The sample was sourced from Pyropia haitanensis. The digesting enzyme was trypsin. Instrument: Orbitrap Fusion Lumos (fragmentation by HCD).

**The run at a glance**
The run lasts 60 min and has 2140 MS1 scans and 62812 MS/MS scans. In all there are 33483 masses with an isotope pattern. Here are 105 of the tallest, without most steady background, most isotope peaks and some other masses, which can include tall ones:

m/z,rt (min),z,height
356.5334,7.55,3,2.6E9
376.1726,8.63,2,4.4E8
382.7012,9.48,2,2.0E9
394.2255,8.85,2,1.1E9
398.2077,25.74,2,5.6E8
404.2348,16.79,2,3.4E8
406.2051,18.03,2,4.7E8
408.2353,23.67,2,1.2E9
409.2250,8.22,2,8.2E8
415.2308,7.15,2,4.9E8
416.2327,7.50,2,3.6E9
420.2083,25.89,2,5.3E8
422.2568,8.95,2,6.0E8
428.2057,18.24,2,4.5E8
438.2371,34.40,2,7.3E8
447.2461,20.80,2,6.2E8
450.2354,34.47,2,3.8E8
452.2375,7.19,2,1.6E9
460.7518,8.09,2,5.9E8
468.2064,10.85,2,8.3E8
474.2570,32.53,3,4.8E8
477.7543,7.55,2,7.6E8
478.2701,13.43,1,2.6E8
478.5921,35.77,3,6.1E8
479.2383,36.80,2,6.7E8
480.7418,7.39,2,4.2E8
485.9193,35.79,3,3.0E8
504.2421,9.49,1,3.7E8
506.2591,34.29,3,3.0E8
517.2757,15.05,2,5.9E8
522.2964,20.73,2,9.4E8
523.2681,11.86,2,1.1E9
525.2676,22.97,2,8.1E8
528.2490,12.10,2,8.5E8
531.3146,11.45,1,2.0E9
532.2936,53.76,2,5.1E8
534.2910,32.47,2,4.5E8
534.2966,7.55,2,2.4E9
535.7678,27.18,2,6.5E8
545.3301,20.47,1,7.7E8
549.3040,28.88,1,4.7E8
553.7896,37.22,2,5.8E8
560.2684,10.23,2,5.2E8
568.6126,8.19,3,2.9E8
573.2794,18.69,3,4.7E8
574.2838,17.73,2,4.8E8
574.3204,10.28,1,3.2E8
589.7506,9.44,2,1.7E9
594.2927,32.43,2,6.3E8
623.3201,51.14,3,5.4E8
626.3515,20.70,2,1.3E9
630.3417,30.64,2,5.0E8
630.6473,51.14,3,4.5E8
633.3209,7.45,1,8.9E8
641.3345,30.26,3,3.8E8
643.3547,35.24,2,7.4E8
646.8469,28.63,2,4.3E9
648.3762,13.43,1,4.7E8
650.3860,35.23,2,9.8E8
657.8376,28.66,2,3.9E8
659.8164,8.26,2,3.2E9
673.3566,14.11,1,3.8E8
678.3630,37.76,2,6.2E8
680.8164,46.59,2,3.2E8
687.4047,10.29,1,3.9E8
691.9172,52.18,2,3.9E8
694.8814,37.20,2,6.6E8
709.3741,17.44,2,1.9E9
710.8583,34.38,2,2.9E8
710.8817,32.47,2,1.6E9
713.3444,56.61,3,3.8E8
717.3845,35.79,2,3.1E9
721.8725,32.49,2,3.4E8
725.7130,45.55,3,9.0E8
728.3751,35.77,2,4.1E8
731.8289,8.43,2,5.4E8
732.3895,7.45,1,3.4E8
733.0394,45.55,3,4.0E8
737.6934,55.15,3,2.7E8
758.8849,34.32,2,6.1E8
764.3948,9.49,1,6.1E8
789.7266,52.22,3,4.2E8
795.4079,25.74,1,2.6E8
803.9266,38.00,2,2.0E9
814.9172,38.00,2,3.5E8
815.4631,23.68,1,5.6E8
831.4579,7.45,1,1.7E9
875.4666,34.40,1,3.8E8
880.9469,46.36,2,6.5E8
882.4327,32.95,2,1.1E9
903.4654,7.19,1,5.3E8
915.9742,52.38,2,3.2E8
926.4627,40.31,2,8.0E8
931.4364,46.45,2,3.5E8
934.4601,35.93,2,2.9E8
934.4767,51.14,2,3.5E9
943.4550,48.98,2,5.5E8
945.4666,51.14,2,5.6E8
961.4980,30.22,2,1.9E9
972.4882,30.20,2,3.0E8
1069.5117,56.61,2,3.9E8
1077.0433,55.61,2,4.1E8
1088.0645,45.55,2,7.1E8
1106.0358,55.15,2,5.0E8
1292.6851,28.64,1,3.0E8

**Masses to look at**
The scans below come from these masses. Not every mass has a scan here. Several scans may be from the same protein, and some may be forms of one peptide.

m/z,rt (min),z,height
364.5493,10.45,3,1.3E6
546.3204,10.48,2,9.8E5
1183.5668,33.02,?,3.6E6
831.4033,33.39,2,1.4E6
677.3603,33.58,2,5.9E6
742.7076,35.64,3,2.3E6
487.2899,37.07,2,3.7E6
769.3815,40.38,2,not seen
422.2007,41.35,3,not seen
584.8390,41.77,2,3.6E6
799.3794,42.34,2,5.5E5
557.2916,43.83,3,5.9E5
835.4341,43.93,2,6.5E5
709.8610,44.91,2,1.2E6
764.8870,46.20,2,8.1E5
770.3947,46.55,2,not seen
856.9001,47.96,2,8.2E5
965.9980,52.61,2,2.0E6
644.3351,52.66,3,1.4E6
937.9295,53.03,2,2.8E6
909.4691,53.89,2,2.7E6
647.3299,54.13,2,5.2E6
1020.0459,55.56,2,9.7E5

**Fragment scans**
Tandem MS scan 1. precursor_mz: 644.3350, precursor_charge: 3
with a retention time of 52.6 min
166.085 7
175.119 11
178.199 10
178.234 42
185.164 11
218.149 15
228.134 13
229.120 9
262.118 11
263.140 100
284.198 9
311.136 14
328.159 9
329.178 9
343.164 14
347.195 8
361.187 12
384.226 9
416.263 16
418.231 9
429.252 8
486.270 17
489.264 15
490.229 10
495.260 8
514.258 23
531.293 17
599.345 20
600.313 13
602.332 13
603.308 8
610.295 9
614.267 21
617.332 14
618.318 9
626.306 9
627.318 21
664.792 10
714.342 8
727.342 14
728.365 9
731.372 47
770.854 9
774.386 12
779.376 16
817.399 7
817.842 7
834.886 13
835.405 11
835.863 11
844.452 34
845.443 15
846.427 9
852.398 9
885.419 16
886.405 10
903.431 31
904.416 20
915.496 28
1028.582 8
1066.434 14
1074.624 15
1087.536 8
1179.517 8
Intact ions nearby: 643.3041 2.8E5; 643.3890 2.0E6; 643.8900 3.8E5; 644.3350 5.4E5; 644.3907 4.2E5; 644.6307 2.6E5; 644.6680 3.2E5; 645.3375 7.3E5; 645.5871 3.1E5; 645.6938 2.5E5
Match: QAQLADFELAINQAAEAK
Posterior probability: 99%
Alternatives: none close
Fragment ions:
166.085 7 unknown
175.119 11 unknown
178.199 10 unknown
178.234 42 unknown
185.164 11 unknown
218.149 15 y2
228.134 13 unknown
229.120 9 unknown
262.118 11 unknown
263.140 100 unknown
284.198 9 unknown
311.136 14 b3-17
328.159 9 b3
329.178 9 y3-18
343.164 14 AAEA internal
347.195 8 y3
361.187 12 unknown
384.226 9 AQLA internal
416.263 16 unknown
418.231 9 y4
429.252 8 unknown
486.270 17 unknown
489.264 15 y5
490.229 10 unknown
495.260 8 b5-17
514.258 23 unknown
531.293 17 unknown
599.345 20 unknown
600.313 13 y6-17
602.332 13 unknown
603.308 8 unknown
610.295 9 b6-17
614.267 21 unknown
617.332 14 y6
618.318 9 unknown
626.306 9 unknown
627.318 21 b6
664.792 10 unknown
714.342 8 y7-17
727.342 14 unknown
728.365 9 unknown
731.372 47 y7
770.854 9 unknown
774.386 12 b7
779.376 16 unknown
817.399 7 unknown
817.842 7 unknown
834.886 13 unknown
835.405 11 unknown
835.863 11 unknown
844.452 34 y8
845.443 15 unknown
846.427 9 unknown
852.398 9 unknown
885.419 16 b8-18
886.405 10 b8-17
903.431 31 b8
904.416 20 unknown
915.496 28 y9
1028.582 8 y10
1066.434 14 unknown
1074.624 15 unknown
1087.536 8 b10
1179.517 8 unknown

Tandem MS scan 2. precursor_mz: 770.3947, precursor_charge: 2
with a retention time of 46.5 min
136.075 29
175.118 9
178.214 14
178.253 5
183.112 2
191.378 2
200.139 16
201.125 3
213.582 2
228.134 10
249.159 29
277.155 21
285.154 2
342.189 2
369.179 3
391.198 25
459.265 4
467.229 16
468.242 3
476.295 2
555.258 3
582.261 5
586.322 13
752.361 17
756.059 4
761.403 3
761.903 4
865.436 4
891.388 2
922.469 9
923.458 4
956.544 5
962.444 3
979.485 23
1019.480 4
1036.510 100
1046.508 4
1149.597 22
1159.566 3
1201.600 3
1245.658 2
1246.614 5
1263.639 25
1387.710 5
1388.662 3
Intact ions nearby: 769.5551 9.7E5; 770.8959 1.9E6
Match: YLNIGGGLGIDYER
Posterior probability: 99%
Alternatives: none close
Fragment ions:
136.075 29 Imm-Y
175.118 9 y1
178.214 14 unknown
178.253 5 unknown
183.112 2 unknown
191.378 2 unknown
200.139 16 LN-28 internal
201.125 3 unknown
213.582 2 unknown
228.134 10 LN internal
249.159 29 a2
277.155 21 b2
285.154 2 unknown
342.189 2 unknown
369.179 3 unknown
391.198 25 b3
459.265 4 unknown
467.229 16 y3
468.242 3 unknown
476.295 2 unknown
555.258 3 unknown
582.261 5 y4
586.322 13 unknown
752.361 17 y6
756.059 4 unknown
761.403 3 p-18^2+
761.903 4 p-18^2+ iso1
865.436 4 y7
891.388 2 unknown
922.469 9 y8
923.458 4 unknown
956.544 5 unknown
962.444 3 y9-17
979.485 23 y9
1019.480 4 y10-17
1036.510 100 y10
1046.508 4 unknown
1149.597 22 y11
1159.566 3 unknown
1201.600 3 unknown
1245.658 2 unknown
1246.614 5 y12-17
1263.639 25 y12
1387.710 5 unknown
1388.662 3 unknown

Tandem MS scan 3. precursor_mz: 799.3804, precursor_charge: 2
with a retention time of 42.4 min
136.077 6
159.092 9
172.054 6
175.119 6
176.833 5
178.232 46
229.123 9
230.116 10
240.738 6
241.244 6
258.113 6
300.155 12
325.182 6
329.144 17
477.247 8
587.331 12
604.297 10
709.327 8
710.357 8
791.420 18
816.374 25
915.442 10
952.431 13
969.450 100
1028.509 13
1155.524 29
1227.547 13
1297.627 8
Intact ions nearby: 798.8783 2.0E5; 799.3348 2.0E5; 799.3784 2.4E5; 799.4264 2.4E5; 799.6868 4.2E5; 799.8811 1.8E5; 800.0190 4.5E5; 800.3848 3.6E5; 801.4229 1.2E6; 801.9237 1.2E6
Match: LDAAAWPYTMSASGR as its M+1 isotope
Posterior probability: 99%
Alternatives: none close
Fragment ions:
136.077 6 Imm-Y
159.092 9 Imm-W
172.054 6 unknown
175.119 6 y1
176.833 5 unknown
178.232 46 unknown
229.123 9 b2
230.116 10 unknown
240.738 6 unknown
241.244 6 unknown
258.113 6 unknown
300.155 12 b3
325.182 6 unknown
329.144 17 DAAA internal
477.247 8 y5
587.331 12 unknown
604.297 10 unknown
709.327 8 y7
710.357 8 unknown
791.420 18 unknown
816.374 25 unknown
915.442 10 unknown
952.431 13 y9-17
969.450 100 y9
1028.509 13 unknown
1155.524 29 y10
1227.547 13 unknown
1297.627 8 unknown

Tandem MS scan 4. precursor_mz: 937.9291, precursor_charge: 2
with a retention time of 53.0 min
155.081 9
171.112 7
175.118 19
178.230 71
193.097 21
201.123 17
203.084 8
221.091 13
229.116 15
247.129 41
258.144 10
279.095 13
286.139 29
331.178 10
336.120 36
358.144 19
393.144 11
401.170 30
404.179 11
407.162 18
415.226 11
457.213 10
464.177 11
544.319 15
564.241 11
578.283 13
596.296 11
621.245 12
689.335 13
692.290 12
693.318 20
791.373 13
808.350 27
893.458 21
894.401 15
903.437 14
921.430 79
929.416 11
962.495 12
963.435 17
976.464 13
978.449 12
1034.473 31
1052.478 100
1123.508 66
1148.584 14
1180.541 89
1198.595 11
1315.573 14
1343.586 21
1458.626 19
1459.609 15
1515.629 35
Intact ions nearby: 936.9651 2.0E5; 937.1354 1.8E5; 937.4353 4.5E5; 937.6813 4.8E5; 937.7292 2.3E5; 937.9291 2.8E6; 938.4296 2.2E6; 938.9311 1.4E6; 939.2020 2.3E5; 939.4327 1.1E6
Match: KGQTYDDLMAGYDGLDI
Posterior probability: 99%
Alternatives: none close
Fragment ions:
155.081 9 unknown
171.112 7 GL internal
175.118 19 unknown
178.230 71 unknown
193.097 21 GY-28 internal
201.123 17 unknown
203.084 8 MA internal
221.091 13 GY internal
229.116 15 y2-18
247.129 41 y2
258.144 10 unknown
279.095 13 YD internal
286.139 29 DGL internal
331.178 10 unknown
336.120 36 GYD internal
358.144 19 unknown
393.144 11 unknown
401.170 30 unknown
404.179 11 unknown
407.162 18 unknown
415.226 11 b4
457.213 10 unknown
464.177 11 unknown
544.319 15 unknown
564.241 11 unknown
578.283 13 b5
596.296 11 unknown
621.245 12 unknown
689.335 13 unknown
692.290 12 unknown
693.318 20 b6
791.373 13 unknown
808.350 27 b7
893.458 21 unknown
894.401 15 unknown
903.437 14 b8-18
921.430 79 b8
929.416 11 p-17^2+
962.495 12 unknown
963.435 17 unknown
976.464 13 unknown
978.449 12 unknown
1034.473 31 b9-18
1052.478 100 b9
1123.508 66 b10
1148.584 14 unknown
1180.541 89 b11
1198.595 11 unknown
1315.573 14 unknown
1343.586 21 b12
1458.626 19 b13
1459.609 15 unknown
1515.629 35 b14

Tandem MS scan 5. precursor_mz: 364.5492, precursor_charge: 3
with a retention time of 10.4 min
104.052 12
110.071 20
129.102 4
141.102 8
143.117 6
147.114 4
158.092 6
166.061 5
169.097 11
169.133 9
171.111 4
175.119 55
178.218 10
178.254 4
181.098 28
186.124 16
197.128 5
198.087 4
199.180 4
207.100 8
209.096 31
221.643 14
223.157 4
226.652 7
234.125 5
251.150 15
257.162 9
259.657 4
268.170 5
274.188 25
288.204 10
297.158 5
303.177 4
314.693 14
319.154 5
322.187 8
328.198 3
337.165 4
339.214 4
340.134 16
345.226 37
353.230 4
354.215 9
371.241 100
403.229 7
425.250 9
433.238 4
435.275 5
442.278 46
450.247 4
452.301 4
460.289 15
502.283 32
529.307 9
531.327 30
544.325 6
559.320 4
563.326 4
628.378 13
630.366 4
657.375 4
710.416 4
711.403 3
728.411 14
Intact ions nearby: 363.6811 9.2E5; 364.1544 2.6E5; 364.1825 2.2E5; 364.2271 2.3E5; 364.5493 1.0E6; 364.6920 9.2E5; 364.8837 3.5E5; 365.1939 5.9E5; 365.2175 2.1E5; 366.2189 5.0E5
Match: LLHAQSPAVR
Posterior probability: 99%
Alternatives: none close
Fragment ions:
104.052 12 unknown
110.071 20 Imm-H
129.102 4 unknown
141.102 8 unknown
143.117 6 unknown
147.114 4 unknown
158.092 6 y1-17
166.061 5 unknown
169.097 11 unknown
169.133 9 unknown
171.111 4 unknown
175.119 55 y1
178.218 10 unknown
178.254 4 unknown
181.098 28 unknown
186.124 16 unknown
197.128 5 unknown
198.087 4 unknown
199.180 4 a2
207.100 8 unknown
209.096 31 unknown
221.643 14 y4^2+
223.157 4 unknown
226.652 7 unknown
234.125 5 unknown
251.150 15 unknown
257.162 9 y2-17
259.657 4 unknown
268.170 5 unknown
274.188 25 y2
288.204 10 unknown
297.158 5 unknown
303.177 4 unknown
314.693 14 unknown
319.154 5 unknown
322.187 8 LHA internal
328.198 3 y3-17
337.165 4 HAQ internal
339.214 4 unknown
340.134 16 unknown
345.226 37 y3
353.230 4 unknown
354.215 9 unknown
371.241 100 unknown
403.229 7 unknown
425.250 9 y4-17
433.238 4 y8^2+
435.275 5 b4
442.278 46 y4
450.247 4 LHAQ internal
452.301 4 unknown
460.289 15 unknown
502.283 32 unknown
529.307 9 y5
531.327 30 unknown
544.325 6 unknown
559.320 4 unknown
563.326 4 b5
628.378 13 unknown
630.366 4 unknown
657.375 4 y6
710.416 4 unknown
711.403 3 unknown
728.411 14 y7

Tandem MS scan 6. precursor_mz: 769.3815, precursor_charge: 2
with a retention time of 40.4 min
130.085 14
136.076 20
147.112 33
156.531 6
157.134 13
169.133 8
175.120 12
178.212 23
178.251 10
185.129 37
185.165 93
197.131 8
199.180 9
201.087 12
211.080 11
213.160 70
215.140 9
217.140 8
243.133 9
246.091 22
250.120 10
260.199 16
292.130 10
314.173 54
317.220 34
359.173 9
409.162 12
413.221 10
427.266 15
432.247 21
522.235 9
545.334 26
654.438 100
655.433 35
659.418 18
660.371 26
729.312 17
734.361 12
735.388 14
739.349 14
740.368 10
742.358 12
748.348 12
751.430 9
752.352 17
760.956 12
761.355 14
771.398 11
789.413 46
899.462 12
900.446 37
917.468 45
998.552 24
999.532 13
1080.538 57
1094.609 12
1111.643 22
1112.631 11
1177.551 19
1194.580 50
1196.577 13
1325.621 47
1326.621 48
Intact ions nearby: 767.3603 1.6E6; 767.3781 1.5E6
Match: VLMNYQEDLDGIK
Posterior probability: 99%
Alternatives: none close
Fragment ions:
130.085 14 y1-17
136.076 20 Imm-Y
147.112 33 y1
156.531 6 unknown
157.134 13 unknown
169.133 8 unknown
175.120 12 unknown
178.212 23 unknown
178.251 10 unknown
185.129 37 unknown
185.165 93 a2
197.131 8 unknown
199.180 9 unknown
201.087 12 unknown
211.080 11 unknown
213.160 70 b2
215.140 9 unknown
217.140 8 unknown
243.133 9 unknown
246.091 22 MN internal
250.120 10 unknown
260.199 16 y2
292.130 10 YQ internal
314.173 54 unknown
317.220 34 y3
359.173 9 unknown
409.162 12 unknown
413.221 10 unknown
427.266 15 unknown
432.247 21 y4
522.235 9 unknown
545.334 26 y5
654.438 100 unknown
655.433 35 unknown
659.418 18 unknown
660.371 26 y6
729.312 17 unknown
734.361 12 unknown
735.388 14 unknown
739.349 14 unknown
740.368 10 unknown
742.358 12 unknown
748.348 12 unknown
751.430 9 unknown
752.352 17 unknown
760.956 12 unknown
761.355 14 unknown
771.398 11 y7-18
789.413 46 y7
899.462 12 y8-18
900.446 37 y8-17
917.468 45 y8
998.552 24 unknown
999.532 13 unknown
1080.538 57 y9
1094.609 12 unknown
1111.643 22 unknown
1112.631 11 unknown
1177.551 19 y10-17
1194.580 50 y10
1196.577 13 unknown
1325.621 47 y11
1326.621 48 y11 iso1

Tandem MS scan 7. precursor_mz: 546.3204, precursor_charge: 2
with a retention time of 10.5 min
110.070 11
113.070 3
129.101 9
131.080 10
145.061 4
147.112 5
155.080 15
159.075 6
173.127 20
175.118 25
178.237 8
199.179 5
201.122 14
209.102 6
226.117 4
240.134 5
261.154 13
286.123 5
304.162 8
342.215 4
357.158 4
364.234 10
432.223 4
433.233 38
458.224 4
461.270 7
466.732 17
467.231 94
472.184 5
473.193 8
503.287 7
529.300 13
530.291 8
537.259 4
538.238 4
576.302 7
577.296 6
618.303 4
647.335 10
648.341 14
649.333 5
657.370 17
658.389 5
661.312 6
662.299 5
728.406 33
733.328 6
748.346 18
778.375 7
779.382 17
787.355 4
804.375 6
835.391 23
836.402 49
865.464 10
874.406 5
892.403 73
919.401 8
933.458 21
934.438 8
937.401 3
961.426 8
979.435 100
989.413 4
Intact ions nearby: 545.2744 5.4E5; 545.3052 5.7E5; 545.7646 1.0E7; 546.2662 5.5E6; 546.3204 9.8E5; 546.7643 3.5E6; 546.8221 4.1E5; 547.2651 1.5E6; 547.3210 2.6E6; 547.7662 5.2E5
Same neutral mass as scan 5, in a different charge state and at about the same time. The peaks in common include scan 5's y1, y5, y6, y7 and y8^2+.
Match: LLHAQSPAVR
Posterior probability: 98%
Alternatives: none close
Fragment ions:
110.070 11 Imm-H
113.070 3 unknown
129.101 9 unknown
131.080 10 unknown
145.061 4 unknown
147.112 5 unknown
155.080 15 unknown
159.075 6 unknown
173.127 20 unknown
175.118 25 y1
178.237 8 unknown
199.179 5 a2
201.122 14 unknown
209.102 6 unknown
226.117 4 unknown
240.134 5 unknown
261.154 13 unknown
286.123 5 unknown
304.162 8 unknown
342.215 4 unknown
357.158 4 unknown
364.234 10 b3
432.223 4 unknown
433.233 38 y8^2+
458.224 4 unknown
461.270 7 unknown
466.732 17 unknown
467.231 94 unknown
472.184 5 unknown
473.193 8 unknown
503.287 7 unknown
529.300 13 y5
530.291 8 unknown
537.259 4 unknown
538.238 4 unknown
576.302 7 unknown
577.296 6 unknown
618.303 4 unknown
647.335 10 unknown
648.341 14 unknown
649.333 5 unknown
657.370 17 y6
658.389 5 unknown
661.312 6 unknown
662.299 5 unknown
728.406 33 y7
733.328 6 unknown
748.346 18 unknown
778.375 7 unknown
779.382 17 unknown
787.355 4 unknown
804.375 6 unknown
835.391 23 unknown
836.402 49 unknown
865.464 10 y8
874.406 5 unknown
892.403 73 unknown
919.401 8 unknown
933.458 21 unknown
934.438 8 unknown
937.401 3 unknown
961.426 8 unknown
979.435 100 unknown
989.413 4 unknown
Probable second peptide in the scan: GTPGMADTVNK (2+, m/z 545.76): y1 at 147.112; b2 at 159.075; y2 at 261.154; y4 at 461.270; y5 at 576.302; y6 at 647.335; y7 at 778.375

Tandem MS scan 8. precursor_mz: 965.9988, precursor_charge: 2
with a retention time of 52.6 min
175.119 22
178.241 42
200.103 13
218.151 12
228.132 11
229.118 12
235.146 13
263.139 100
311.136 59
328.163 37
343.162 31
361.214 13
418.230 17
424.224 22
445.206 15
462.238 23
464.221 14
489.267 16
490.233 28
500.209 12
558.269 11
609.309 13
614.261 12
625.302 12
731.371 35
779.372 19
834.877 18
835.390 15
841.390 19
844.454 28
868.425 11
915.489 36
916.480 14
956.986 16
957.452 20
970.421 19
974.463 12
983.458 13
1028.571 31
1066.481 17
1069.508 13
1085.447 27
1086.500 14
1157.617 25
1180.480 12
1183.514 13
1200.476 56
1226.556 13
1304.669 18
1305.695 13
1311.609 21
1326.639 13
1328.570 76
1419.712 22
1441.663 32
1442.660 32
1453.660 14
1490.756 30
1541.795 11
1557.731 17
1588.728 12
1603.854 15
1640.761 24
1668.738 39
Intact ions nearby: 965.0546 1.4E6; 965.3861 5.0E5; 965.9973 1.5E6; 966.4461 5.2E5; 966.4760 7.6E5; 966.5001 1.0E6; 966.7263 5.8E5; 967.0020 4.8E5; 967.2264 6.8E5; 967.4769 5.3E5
The same neutral mass as scan 1, at another charge and at about the same time. Recurring here: scan 1's b3, y2, y4, y5, y7, y8, y9 and y10.
Match: QAQLADFELAINQAAEAK
Posterior probability: 99%
Alternatives: none close
Fragment ions:
175.119 22 unknown
178.241 42 unknown
200.103 13 b2
218.151 12 y2
228.132 11 unknown
229.118 12 unknown
235.146 13 unknown
263.139 100 unknown
311.136 59 b3-17
328.163 37 b3
343.162 31 AAEA internal
361.214 13 unknown
418.230 17 y4
424.224 22 b4-17
445.206 15 unknown
462.238 23 unknown
464.221 14 unknown
489.267 16 y5
490.233 28 unknown
500.209 12 unknown
558.269 11 unknown
609.309 13 b6-18
614.261 12 unknown
625.302 12 unknown
731.371 35 y7
779.372 19 unknown
834.877 18 unknown
835.390 15 unknown
841.390 19 unknown
844.454 28 y8
868.425 11 unknown
915.489 36 y9
916.480 14 unknown
956.986 16 p-18^2+
957.452 20 unknown
970.421 19 unknown
974.463 12 unknown
983.458 13 unknown
1028.571 31 y10
1066.481 17 unknown
1069.508 13 unknown
1085.447 27 unknown
1086.500 14 unknown
1157.617 25 y11
1180.480 12 unknown
1183.514 13 unknown
1200.476 56 unknown
1226.556 13 unknown
1304.669 18 y12
1305.695 13 unknown
1311.609 21 unknown
1326.639 13 unknown
1328.570 76 unknown
1419.712 22 y13
1441.663 32 unknown
1442.660 32 unknown
1453.660 14 unknown
1490.756 30 y14
1541.795 11 unknown
1557.731 17 unknown
1588.728 12 unknown
1603.854 15 y15
1640.761 24 unknown
1668.738 39 unknown

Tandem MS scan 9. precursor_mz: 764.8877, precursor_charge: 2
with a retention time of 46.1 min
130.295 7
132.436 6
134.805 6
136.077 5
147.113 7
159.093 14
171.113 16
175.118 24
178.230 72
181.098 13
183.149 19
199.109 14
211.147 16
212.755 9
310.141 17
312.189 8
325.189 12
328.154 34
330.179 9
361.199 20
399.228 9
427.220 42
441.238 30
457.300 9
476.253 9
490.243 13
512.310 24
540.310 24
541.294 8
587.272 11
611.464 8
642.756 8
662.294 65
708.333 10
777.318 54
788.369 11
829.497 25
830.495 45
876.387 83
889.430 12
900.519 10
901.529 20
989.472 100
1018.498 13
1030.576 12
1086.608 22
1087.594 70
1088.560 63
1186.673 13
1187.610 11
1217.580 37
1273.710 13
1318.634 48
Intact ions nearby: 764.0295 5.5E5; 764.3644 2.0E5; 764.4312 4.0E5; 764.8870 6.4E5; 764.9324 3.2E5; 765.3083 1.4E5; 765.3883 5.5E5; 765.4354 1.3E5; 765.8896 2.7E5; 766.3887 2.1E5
Match: LPTEVLVDGDEWR
Posterior probability: 99%
Alternatives: none close
Fragment ions:
130.295 7 unknown
132.436 6 unknown
134.805 6 unknown
136.077 5 unknown
147.113 7 unknown
159.093 14 Imm-W
171.113 16 PT-28 internal
175.118 24 y1
178.230 72 unknown
181.098 13 PT-18 internal
183.149 19 a2
199.109 14 PT internal
211.147 16 b2
212.755 9 unknown
310.141 17 PTE-18 internal
312.189 8 b3
325.189 12 unknown
328.154 34 PTE internal
330.179 9 unknown
361.199 20 y2
399.228 9 unknown
427.220 42 PTEV internal
441.238 30 b4
457.300 9 unknown
476.253 9 unknown
490.243 13 y3
512.310 24 a5
540.310 24 b5
541.294 8 unknown
587.272 11 unknown
611.464 8 unknown
642.756 8 unknown
662.294 65 y5
708.333 10 y12^2+
777.318 54 y6
788.369 11 unknown
829.497 25 unknown
830.495 45 unknown
876.387 83 y7
889.430 12 unknown
900.519 10 unknown
901.529 20 unknown
989.472 100 y8
1018.498 13 unknown
1030.576 12 unknown
1086.608 22 unknown
1087.594 70 unknown
1088.560 63 unknown
1186.673 13 unknown
1187.610 11 unknown
1217.580 37 y10
1273.710 13 unknown
1318.634 48 y11

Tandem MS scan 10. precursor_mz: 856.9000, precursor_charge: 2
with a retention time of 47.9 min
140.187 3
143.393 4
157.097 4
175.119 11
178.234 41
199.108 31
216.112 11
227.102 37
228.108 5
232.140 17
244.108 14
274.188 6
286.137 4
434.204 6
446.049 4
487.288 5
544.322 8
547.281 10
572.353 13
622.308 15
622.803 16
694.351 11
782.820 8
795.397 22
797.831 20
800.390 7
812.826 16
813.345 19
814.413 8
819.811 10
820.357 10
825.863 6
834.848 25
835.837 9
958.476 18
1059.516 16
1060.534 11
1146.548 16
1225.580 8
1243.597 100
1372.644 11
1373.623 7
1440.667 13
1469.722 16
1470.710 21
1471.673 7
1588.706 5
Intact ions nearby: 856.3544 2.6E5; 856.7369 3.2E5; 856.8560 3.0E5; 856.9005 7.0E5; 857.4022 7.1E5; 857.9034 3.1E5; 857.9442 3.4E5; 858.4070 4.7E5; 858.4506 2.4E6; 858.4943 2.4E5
Match: GWPEPSTYTFISDGR
Posterior probability: 99%
Alternatives: none close
Fragment ions:
140.187 3 unknown
143.393 4 unknown
157.097 4 unknown
175.119 11 y1
178.234 41 unknown
199.108 31 PE-28 internal
216.112 11 a2
227.102 37 PE internal
228.108 5 unknown
232.140 17 y2
244.108 14 b2
274.188 6 unknown
286.137 4 unknown
434.204 6 y4
446.049 4 unknown
487.288 5 unknown
544.322 8 unknown
547.281 10 y5
572.353 13 unknown
622.308 15 y11^2+
622.803 16 unknown
694.351 11 y6
782.820 8 unknown
795.397 22 y7
797.831 20 unknown
800.390 7 unknown
812.826 16 unknown
813.345 19 unknown
814.413 8 unknown
819.811 10 unknown
820.357 10 unknown
825.863 6 unknown
834.848 25 unknown
835.837 9 unknown
958.476 18 y8
1059.516 16 y9
1060.534 11 unknown
1146.548 16 y10
1225.580 8 y11-18
1243.597 100 y11
1372.644 11 y12
1373.623 7 unknown
1440.667 13 unknown
1469.722 16 unknown
1470.710 21 unknown
1471.673 7 unknown
1588.706 5 unknown

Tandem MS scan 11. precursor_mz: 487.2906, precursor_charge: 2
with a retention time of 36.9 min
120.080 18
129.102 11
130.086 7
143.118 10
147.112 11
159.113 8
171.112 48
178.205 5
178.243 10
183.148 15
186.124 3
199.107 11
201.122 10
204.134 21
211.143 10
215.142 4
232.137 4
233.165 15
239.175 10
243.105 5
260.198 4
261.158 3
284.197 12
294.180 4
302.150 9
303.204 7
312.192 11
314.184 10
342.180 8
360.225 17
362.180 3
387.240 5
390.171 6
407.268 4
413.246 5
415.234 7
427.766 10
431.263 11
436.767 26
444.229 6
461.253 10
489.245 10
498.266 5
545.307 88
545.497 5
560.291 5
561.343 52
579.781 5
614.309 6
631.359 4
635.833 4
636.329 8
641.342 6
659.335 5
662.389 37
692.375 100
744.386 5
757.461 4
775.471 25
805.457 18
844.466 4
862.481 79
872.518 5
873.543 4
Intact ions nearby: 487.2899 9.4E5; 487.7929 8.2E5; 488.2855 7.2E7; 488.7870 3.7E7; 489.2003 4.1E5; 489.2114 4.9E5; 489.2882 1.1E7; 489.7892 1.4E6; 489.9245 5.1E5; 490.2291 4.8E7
Match: TPLTPGFLK
Posterior probability: 99%
Alternatives: none close
Fragment ions:
120.080 18 Imm-F
129.102 11 y1-18
130.086 7 y1-17
143.118 10 unknown
147.112 11 y1
159.113 8 unknown
171.112 48 a2
178.205 5 unknown
178.243 10 unknown
183.148 15 unknown
186.124 3 unknown
199.107 11 b2
201.122 10 unknown
204.134 21 unknown
211.143 10 unknown
215.142 4 unknown
232.137 4 unknown
233.165 15 unknown
239.175 10 unknown
243.105 5 unknown
260.198 4 y2
261.158 3 unknown
284.197 12 a3
294.180 4 b3-18
302.150 9 PGF internal
303.204 7 unknown
312.192 11 b3
314.184 10 unknown
342.180 8 unknown
360.225 17 unknown
362.180 3 unknown
387.240 5 unknown
390.171 6 unknown
407.268 4 y3
413.246 5 b4
415.234 7 PGFL internal
427.766 10 y8-18^2+
431.263 11 unknown
436.767 26 y8^2+
444.229 6 unknown
461.253 10 unknown
489.245 10 unknown
498.266 5 unknown
545.307 88 unknown
545.497 5 unknown
560.291 5 unknown
561.343 52 y5
579.781 5 unknown
614.309 6 unknown
631.359 4 unknown
635.833 4 unknown
636.329 8 unknown
641.342 6 unknown
659.335 5 unknown
662.389 37 y6
692.375 100 unknown
744.386 5 unknown
757.461 4 y7-18
775.471 25 y7
805.457 18 unknown
844.466 4 unknown
862.481 79 unknown
872.518 5 y8
873.543 4 unknown

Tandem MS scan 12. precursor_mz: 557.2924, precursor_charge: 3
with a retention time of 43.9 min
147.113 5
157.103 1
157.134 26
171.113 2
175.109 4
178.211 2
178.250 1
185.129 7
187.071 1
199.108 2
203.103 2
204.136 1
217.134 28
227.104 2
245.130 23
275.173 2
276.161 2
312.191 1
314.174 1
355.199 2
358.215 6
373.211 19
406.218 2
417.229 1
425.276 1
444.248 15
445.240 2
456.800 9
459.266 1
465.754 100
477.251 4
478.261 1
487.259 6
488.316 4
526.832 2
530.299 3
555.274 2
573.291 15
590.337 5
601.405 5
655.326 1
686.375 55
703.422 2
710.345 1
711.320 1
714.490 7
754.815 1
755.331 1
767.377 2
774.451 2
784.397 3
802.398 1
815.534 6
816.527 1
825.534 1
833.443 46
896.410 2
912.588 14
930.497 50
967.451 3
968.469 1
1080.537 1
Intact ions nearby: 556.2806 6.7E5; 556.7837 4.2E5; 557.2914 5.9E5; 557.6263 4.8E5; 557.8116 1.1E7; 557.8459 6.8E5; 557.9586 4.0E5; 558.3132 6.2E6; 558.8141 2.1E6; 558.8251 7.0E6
Match: AHTLSAEGEALIAMAGK
Posterior probability: 90%
Alternatives: none close
Fragment ions:
147.113 5 y1
157.103 1 unknown
157.134 26 unknown
171.113 2 unknown
175.109 4 unknown
178.211 2 unknown
178.250 1 unknown
185.129 7 unknown
187.071 1 unknown
199.108 2 unknown
203.103 2 unknown
204.136 1 y2
217.134 28 unknown
227.104 2 unknown
245.130 23 unknown
275.173 2 y3
276.161 2 unknown
312.191 1 unknown
314.174 1 unknown
355.199 2 unknown
358.215 6 unknown
373.211 19 unknown
406.218 2 y4
417.229 1 unknown
425.276 1 unknown
444.248 15 unknown
445.240 2 unknown
456.800 9 unknown
459.266 1 unknown
465.754 100 unknown
477.251 4 y5
478.261 1 unknown
487.259 6 unknown
488.316 4 unknown
526.832 2 unknown
530.299 3 unknown
555.274 2 unknown
573.291 15 unknown
590.337 5 y6
601.405 5 unknown
655.326 1 unknown
686.375 55 unknown
703.422 2 y7
710.345 1 b7
711.320 1 unknown
714.490 7 unknown
754.815 1 unknown
755.331 1 unknown
767.377 2 b8
774.451 2 y8
784.397 3 unknown
802.398 1 unknown
815.534 6 unknown
816.527 1 unknown
825.534 1 unknown
833.443 46 unknown
896.410 2 b9
912.588 14 unknown
930.497 50 unknown
967.451 3 b10
968.469 1 unknown
1080.537 1 b11

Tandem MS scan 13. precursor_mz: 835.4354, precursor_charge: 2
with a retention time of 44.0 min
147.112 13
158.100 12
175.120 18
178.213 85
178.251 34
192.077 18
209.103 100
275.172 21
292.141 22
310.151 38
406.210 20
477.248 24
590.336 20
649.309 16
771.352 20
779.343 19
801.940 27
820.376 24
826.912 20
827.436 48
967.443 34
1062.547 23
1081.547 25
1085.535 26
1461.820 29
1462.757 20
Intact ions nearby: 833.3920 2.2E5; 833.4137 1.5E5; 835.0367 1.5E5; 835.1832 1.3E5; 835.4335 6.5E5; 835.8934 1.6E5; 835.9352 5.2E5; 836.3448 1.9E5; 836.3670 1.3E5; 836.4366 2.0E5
Same neutral mass as scan 12, in a different charge state and at about the same time. Shared peaks include scan 12's b10, y1, y3, y4, y5 and y6.
Match: AHTLSAEGEALIAMAGK
Posterior probability: 99%
Alternatives: none close
Fragment ions:
147.112 13 y1
158.100 12 unknown
175.120 18 unknown
178.213 85 unknown
178.251 34 unknown
192.077 18 unknown
209.103 100 b2
275.172 21 y3
292.141 22 b3-18
310.151 38 b3
406.210 20 y4
477.248 24 y5
590.336 20 y6
649.309 16 unknown
771.352 20 unknown
779.343 19 unknown
801.940 27 unknown
820.376 24 unknown
826.912 20 p-17^2+
827.436 48 unknown
967.443 34 b10
1062.547 23 unknown
1081.547 25 unknown
1085.535 26 unknown
1461.820 29 unknown
1462.757 20 unknown

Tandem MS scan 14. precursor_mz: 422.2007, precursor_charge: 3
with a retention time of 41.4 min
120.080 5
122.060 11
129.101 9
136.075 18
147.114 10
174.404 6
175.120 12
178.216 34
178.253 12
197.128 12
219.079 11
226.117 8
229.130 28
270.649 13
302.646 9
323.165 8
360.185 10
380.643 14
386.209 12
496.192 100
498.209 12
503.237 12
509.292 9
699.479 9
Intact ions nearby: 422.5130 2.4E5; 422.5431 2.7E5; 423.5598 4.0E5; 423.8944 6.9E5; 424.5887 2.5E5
Match: no peptide assigned

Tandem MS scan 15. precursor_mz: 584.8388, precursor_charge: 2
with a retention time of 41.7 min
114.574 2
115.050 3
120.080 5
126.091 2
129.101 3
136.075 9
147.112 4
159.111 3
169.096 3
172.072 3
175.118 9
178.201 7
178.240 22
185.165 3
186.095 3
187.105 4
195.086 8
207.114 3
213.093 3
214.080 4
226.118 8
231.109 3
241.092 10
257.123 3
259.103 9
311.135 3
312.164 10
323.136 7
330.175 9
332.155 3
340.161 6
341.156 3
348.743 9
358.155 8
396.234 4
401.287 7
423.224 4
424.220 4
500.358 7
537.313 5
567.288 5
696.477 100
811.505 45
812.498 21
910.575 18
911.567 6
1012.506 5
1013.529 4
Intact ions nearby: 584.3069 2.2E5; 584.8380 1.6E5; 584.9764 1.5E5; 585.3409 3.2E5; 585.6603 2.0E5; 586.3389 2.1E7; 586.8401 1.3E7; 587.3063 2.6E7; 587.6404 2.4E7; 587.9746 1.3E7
Match: GGGSVDPVVLLR
Posterior probability: 99%
Alternatives: none close
Fragment ions:
114.574 2 unknown
115.050 3 b2
120.080 5 unknown
126.091 2 unknown
129.101 3 unknown
136.075 9 unknown
147.112 4 unknown
159.111 3 unknown
169.096 3 unknown
172.072 3 b3
175.118 9 y1
178.201 7 unknown
178.240 22 unknown
185.165 3 unknown
186.095 3 unknown
187.105 4 unknown
195.086 8 unknown
207.114 3 unknown
213.093 3 unknown
214.080 4 unknown
226.118 8 unknown
231.109 3 a4
241.092 10 b4-18
257.123 3 unknown
259.103 9 b4
311.135 3 unknown
312.164 10 unknown
323.136 7 unknown
330.175 9 unknown
332.155 3 unknown
340.161 6 b5-18
341.156 3 unknown
348.743 9 y6^2+
358.155 8 unknown
396.234 4 unknown
401.287 7 y3
423.224 4 unknown
424.220 4 unknown
500.358 7 y4
537.313 5 unknown
567.288 5 unknown
696.477 100 y6
811.505 45 y7
812.498 21 unknown
910.575 18 y8
911.567 6 unknown
1012.506 5 unknown
1013.529 4 unknown

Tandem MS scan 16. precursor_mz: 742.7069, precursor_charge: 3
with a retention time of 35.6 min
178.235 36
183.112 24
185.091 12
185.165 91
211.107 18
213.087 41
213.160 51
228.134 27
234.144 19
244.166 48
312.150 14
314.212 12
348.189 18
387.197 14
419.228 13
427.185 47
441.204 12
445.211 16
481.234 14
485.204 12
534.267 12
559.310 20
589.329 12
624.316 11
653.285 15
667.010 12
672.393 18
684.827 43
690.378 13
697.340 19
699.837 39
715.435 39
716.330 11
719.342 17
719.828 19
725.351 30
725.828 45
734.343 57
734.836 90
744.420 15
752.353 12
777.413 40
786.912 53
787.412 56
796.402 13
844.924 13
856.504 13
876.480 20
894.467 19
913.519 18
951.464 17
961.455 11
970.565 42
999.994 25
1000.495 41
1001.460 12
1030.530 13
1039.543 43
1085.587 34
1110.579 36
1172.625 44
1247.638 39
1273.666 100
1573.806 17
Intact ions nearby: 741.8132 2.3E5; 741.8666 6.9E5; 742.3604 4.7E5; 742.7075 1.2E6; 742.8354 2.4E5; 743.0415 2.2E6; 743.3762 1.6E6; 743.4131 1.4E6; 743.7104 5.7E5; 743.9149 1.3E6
Match: INPDVDPEVHAYVSTGLANSK
Posterior probability: 99%
Alternatives: none close
Fragment ions:
178.235 36 unknown
183.112 24 unknown
185.091 12 unknown
185.165 91 unknown
211.107 18 b2-17
213.087 41 unknown
213.160 51 unknown
228.134 27 b2
234.144 19 y2
244.166 48 unknown
312.150 14 unknown
314.212 12 unknown
348.189 18 y3
387.197 14 unknown
419.228 13 y4
427.185 47 PDVD internal
441.204 12 unknown
445.211 16 unknown
481.234 14 unknown
485.204 12 unknown
534.267 12 PEVHA internal
559.310 20 unknown
589.329 12 y6
624.316 11 y12^2+
653.285 15 unknown
667.010 12 unknown
672.393 18 unknown
684.827 43 unknown
690.378 13 y7
697.340 19 unknown
699.837 39 unknown
715.435 39 unknown
716.330 11 unknown
719.342 17 unknown
719.828 19 unknown
725.351 30 b13^2+
725.828 45 unknown
734.343 57 b7-17
734.836 90 unknown
744.420 15 unknown
752.353 12 unknown
777.413 40 y8
786.912 53 y15^2+
787.412 56 y15^2+ iso1
796.402 13 unknown
844.924 13 unknown
856.504 13 unknown
876.480 20 y9
894.467 19 unknown
913.519 18 unknown
951.464 17 y18^2+
961.455 11 b9-18
970.565 42 unknown
999.994 25 y19^2+
1000.495 41 y19^2+ iso1
1001.460 12 unknown
1030.530 13 unknown
1039.543 43 y10
1085.587 34 unknown
1110.579 36 y11
1172.625 44 unknown
1247.638 39 y12
1273.666 100 unknown
1573.806 17 unknown

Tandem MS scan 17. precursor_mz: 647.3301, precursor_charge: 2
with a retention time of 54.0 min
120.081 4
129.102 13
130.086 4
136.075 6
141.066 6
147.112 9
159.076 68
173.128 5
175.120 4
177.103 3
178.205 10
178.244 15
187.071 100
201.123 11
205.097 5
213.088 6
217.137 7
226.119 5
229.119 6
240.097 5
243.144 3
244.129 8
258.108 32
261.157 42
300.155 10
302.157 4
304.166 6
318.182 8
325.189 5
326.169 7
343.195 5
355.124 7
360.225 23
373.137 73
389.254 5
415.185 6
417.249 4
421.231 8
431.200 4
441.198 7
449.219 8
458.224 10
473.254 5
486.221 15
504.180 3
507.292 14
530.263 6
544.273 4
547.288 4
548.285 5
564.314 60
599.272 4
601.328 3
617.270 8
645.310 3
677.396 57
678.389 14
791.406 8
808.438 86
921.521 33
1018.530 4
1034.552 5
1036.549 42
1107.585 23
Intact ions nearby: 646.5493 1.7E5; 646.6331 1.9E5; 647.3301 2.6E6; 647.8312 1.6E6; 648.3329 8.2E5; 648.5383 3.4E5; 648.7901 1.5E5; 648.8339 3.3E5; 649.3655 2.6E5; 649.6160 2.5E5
Match: DAADIMLGFVNK
Posterior probability: 99%
Alternatives: none close
Fragment ions:
120.081 4 Imm-F
129.102 13 y1-18
130.086 4 y1-17
136.075 6 unknown
141.066 6 unknown
147.112 9 y1
159.076 68 a2
173.128 5 unknown
175.120 4 unknown
177.103 3 GF-28 internal
178.205 10 unknown
178.244 15 unknown
187.071 100 b2
201.123 11 DI-28 internal
205.097 5 GF internal
213.088 6 unknown
217.137 7 unknown
226.119 5 unknown
229.119 6 DI internal
240.097 5 b3-18
243.144 3 y2-18
244.129 8 y2-17
258.108 32 b3
261.157 42 y2
300.155 10 ADI internal
302.157 4 unknown
304.166 6 GFV internal
318.182 8 LGF internal
325.189 5 unknown
326.169 7 unknown
343.195 5 y3-17
355.124 7 b4-18
360.225 23 y3
373.137 73 b4
389.254 5 unknown
415.185 6 unknown
417.249 4 LGFV internal
421.231 8 unknown
431.200 4 unknown
441.198 7 unknown
449.219 8 MLGF internal
458.224 10 a5
473.254 5 unknown
486.221 15 b5
504.180 3 unknown
507.292 14 y4
530.263 6 unknown
544.273 4 unknown
547.288 4 y5-17
548.285 5 unknown
564.314 60 y5
599.272 4 unknown
601.328 3 unknown
617.270 8 unknown
645.310 3 unknown
677.396 57 y6
678.389 14 unknown
791.406 8 y7-17
808.438 86 y7
921.521 33 y8
1018.530 4 y9-18
1034.552 5 unknown
1036.549 42 y9
1107.585 23 y10

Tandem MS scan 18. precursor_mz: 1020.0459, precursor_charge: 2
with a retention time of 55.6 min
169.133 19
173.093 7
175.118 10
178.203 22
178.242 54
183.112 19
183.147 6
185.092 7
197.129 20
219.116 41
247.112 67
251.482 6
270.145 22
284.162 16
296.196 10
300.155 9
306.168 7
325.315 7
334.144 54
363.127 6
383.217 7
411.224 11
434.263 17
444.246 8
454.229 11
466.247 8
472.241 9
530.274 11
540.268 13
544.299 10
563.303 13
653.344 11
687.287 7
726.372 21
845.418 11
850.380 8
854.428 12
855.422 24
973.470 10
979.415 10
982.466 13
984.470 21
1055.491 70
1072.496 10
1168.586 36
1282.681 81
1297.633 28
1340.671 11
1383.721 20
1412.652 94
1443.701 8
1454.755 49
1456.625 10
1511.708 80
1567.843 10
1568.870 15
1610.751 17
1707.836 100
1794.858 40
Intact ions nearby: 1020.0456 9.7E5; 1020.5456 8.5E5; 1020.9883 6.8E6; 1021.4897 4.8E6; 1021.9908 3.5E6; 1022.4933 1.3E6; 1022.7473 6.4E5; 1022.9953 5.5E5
Match: ATLDAIATPIVQSSTFTFR
Posterior probability: 90%
Alternatives: none close
Fragment ions:
169.133 19 unknown
173.093 7 b2
175.118 10 y1
178.203 22 unknown
178.242 54 unknown
183.112 19 unknown
183.147 6 unknown
185.092 7 unknown
197.129 20 unknown
219.116 41 unknown
247.112 67 unknown
251.482 6 unknown
270.145 22 unknown
284.162 16 unknown
296.196 10 unknown
300.155 9 unknown
306.168 7 unknown
325.315 7 unknown
334.144 54 unknown
363.127 6 unknown
383.217 7 unknown
411.224 11 unknown
434.263 17 unknown
444.246 8 a5
454.229 11 b5-18
466.247 8 unknown
472.241 9 b5
530.274 11 unknown
540.268 13 unknown
544.299 10 unknown
563.303 13 unknown
653.344 11 y5-18
687.287 7 unknown
726.372 21 unknown
845.418 11 y7
850.380 8 unknown
854.428 12 unknown
855.422 24 unknown
973.470 10 y8
979.415 10 unknown
982.466 13 unknown
984.470 21 unknown
1055.491 70 unknown
1072.496 10 unknown
1168.586 36 y10-17
1282.681 81 y11
1297.633 28 unknown
1340.671 11 unknown
1383.721 20 y12
1412.652 94 unknown
1443.701 8 unknown
1454.755 49 y13
1456.625 10 unknown
1511.708 80 unknown
1567.843 10 y14
1568.870 15 unknown
1610.751 17 unknown
1707.836 100 unknown
1794.858 40 unknown
Probable second peptide in the scan: M[Oxidation]VSPVVDEIAEEYESSIK (2+, m/z 1020.99): b2 at 247.112; b3 at 334.144; y4 at 434.263; y5 at 563.303; y9 at 1055.491; y13 at 1511.708; y15 at 1707.836; y16 at 1794.858

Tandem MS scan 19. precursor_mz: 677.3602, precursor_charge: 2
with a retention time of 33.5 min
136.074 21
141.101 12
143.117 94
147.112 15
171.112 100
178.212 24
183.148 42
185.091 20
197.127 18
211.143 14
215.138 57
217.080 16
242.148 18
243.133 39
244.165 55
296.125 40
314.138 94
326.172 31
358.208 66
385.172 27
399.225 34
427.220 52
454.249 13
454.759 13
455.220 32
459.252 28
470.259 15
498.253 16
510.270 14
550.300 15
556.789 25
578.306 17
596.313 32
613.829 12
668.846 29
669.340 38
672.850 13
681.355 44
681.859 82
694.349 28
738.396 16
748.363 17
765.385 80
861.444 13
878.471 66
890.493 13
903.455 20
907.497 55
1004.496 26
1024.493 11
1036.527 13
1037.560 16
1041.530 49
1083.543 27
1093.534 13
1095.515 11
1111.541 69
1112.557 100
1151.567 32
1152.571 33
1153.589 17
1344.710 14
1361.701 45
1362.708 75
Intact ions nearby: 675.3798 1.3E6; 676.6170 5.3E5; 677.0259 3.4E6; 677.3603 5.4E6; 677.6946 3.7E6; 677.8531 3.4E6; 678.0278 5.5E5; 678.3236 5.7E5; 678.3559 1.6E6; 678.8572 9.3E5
Match: no reliable match

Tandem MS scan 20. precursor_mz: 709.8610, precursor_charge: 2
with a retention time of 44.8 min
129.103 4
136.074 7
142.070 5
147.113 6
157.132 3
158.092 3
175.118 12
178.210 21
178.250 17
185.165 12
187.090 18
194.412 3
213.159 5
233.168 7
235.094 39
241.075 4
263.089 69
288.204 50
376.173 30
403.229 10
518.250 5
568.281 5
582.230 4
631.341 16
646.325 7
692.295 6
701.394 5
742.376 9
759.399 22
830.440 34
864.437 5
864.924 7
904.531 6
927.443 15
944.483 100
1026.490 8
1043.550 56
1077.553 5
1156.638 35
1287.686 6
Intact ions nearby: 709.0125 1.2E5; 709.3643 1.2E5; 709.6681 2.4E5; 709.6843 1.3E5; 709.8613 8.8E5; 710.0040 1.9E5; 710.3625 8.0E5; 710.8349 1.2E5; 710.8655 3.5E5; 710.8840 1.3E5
Match: MMLVNAQLDDIR
Posterior probability: 99%
Alternatives: none close
Fragment ions:
129.103 4 unknown
136.074 7 unknown
142.070 5 unknown
147.113 6 unknown
157.132 3 unknown
158.092 3 y1-17
175.118 12 y1
178.210 21 unknown
178.250 17 unknown
185.165 12 LV-28 internal
187.090 18 unknown
194.412 3 unknown
213.159 5 LV internal
233.168 7 unknown
235.094 39 a2
241.075 4 unknown
263.089 69 b2
288.204 50 y2
376.173 30 b3
403.229 10 y3
518.250 5 y4
568.281 5 unknown
582.230 4 unknown
631.341 16 y5
646.325 7 unknown
692.295 6 unknown
701.394 5 unknown
742.376 9 y6-17
759.399 22 y6
830.440 34 y7
864.437 5 unknown
864.924 7 unknown
904.531 6 unknown
927.443 15 y8-17
944.483 100 y8
1026.490 8 unknown
1043.550 56 y9
1077.553 5 unknown
1156.638 35 y10
1287.686 6 y11

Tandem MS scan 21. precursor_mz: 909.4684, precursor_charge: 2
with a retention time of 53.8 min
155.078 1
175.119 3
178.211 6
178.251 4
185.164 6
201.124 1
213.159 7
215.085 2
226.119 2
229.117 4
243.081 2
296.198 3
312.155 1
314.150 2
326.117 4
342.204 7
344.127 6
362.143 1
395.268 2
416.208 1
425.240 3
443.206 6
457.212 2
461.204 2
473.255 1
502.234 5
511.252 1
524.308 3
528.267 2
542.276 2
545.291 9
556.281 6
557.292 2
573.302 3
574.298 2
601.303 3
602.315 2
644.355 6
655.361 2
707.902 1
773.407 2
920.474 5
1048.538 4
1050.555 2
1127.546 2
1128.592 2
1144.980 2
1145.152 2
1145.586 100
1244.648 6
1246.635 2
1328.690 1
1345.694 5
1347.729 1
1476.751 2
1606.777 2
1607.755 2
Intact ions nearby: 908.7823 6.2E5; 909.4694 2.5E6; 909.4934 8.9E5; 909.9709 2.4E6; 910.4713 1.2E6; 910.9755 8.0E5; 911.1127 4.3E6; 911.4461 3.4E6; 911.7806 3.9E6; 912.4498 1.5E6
Match: LVEMTVPGAFEVPMAAR
Posterior probability: 99%
Alternatives: none close
Fragment ions:
155.078 1 unknown
175.119 3 y1
178.211 6 unknown
178.251 4 unknown
185.164 6 a2
201.124 1 TV internal
213.159 7 b2
215.085 2 unknown
226.119 2 PGA internal
229.117 4 unknown
243.081 2 unknown
296.198 3 unknown
312.155 1 unknown
314.150 2 unknown
326.117 4 unknown
342.204 7 b3
344.127 6 EMT-18 internal
362.143 1 EMT internal
395.268 2 unknown
416.208 1 unknown
425.240 3 unknown
443.206 6 unknown
457.212 2 EVPM internal
461.204 2 unknown
473.255 1 b4
502.234 5 PGAFE internal
511.252 1 unknown
524.308 3 unknown
528.267 2 y5-17
542.276 2 unknown
545.291 9 y5
556.281 6 b5-18
557.292 2 unknown
573.302 3 y11^2+
574.298 2 b5
601.303 3 PGAFEV internal
602.315 2 unknown
644.355 6 y6
655.361 2 b6-18
707.902 1 unknown
773.407 2 y7
920.474 5 y8
1048.538 4 y10
1050.555 2 unknown
1127.546 2 y11-18
1128.592 2 unknown
1144.980 2 unknown
1145.152 2 unknown
1145.586 100 y11
1244.648 6 y12
1246.635 2 unknown
1328.690 1 y13-17
1345.694 5 y13
1347.729 1 unknown
1476.751 2 y14
1606.777 2 unknown
1607.755 2 unknown

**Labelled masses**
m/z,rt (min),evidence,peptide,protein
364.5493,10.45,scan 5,LLHAQSPAVR,Uncharacterized protein (A0ACC3C7U9)
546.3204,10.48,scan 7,LLHAQSPAVR,Uncharacterized protein (A0ACC3C7U9)
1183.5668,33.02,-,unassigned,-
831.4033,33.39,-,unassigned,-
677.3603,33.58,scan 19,unassigned,-
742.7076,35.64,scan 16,INPDVDPEVHAYVSTGLANSK,Uncharacterized protein (A0ACC3BQP7)
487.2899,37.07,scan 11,TPLTPGFLK,Uncharacterized protein (A0ACC3C7U9)
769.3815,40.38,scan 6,VLMNYQEDLDGIK,Uncharacterized protein (A0ACC3C7U9)
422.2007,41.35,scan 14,unassigned,-
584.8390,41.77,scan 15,GGGSVDPVVLLR,Uncharacterized protein (A0ACC3C7U9)
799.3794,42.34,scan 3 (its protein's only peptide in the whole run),LDAAAWPYTMSASGR as its M+1 isotope,Uncharacterized protein (A0ACC3CAU2) (rests on one peptide)
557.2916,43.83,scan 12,AHTLSAEGEALIAMAGK,Uncharacterized protein (A0ACC3C7U9)
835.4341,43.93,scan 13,AHTLSAEGEALIAMAGK,Uncharacterized protein (A0ACC3C7U9)
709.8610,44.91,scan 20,MMLVNAQLDDIR,Uncharacterized protein (A0ACC3C7U9)
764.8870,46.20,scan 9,LPTEVLVDGDEWR,Uncharacterized protein (A0ACC3BQP7)
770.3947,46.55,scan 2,YLNIGGGLGIDYER,Uncharacterized protein (A0ACC3BQP7)
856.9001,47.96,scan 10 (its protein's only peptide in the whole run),GWPEPSTYTFISDGR,Uncharacterized protein (A0ACC3BMD3) (rests on one peptide)
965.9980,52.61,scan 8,QAQLADFELAINQAAEAK,Uncharacterized protein (A0ACC3C7U9)
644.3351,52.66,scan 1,QAQLADFELAINQAAEAK,Uncharacterized protein (A0ACC3C7U9)
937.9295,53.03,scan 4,KGQTYDDLMAGYDGLDI,Uncharacterized protein (A0ACC3BQP7)
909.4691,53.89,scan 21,LVEMTVPGAFEVPMAAR,Uncharacterized protein (A0ACC3BNM2)
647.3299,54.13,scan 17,DAADIMLGFVNK,Uncharacterized protein (A0ACC3BQP7)
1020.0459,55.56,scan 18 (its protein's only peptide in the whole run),ATLDAIATPIVQSSTFTFR,Uncharacterized protein (A0ACC3BKR7) (rests on one peptide)

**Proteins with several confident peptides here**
- Scans 1, 5, 6, 7, 8, 11, 12, 13, 15 and 20: 7 peptides of Uncharacterized protein (I4F81_008470, A0ACC3C7U9, Pyropia yezoensis). These scans cover residues 239-255, 385-394, 473-485, 542-553, 559-585 and 655-666 of its 709 residues.
- Scans 2, 4, 9, 16 and 17: 5 peptides of Uncharacterized protein (I4F81_002914, A0ACC3BQP7, Pyropia yezoensis). These scans cover residues 239-259, 303-314, 326-339, 478-490 and 494-510 of its 510 residues.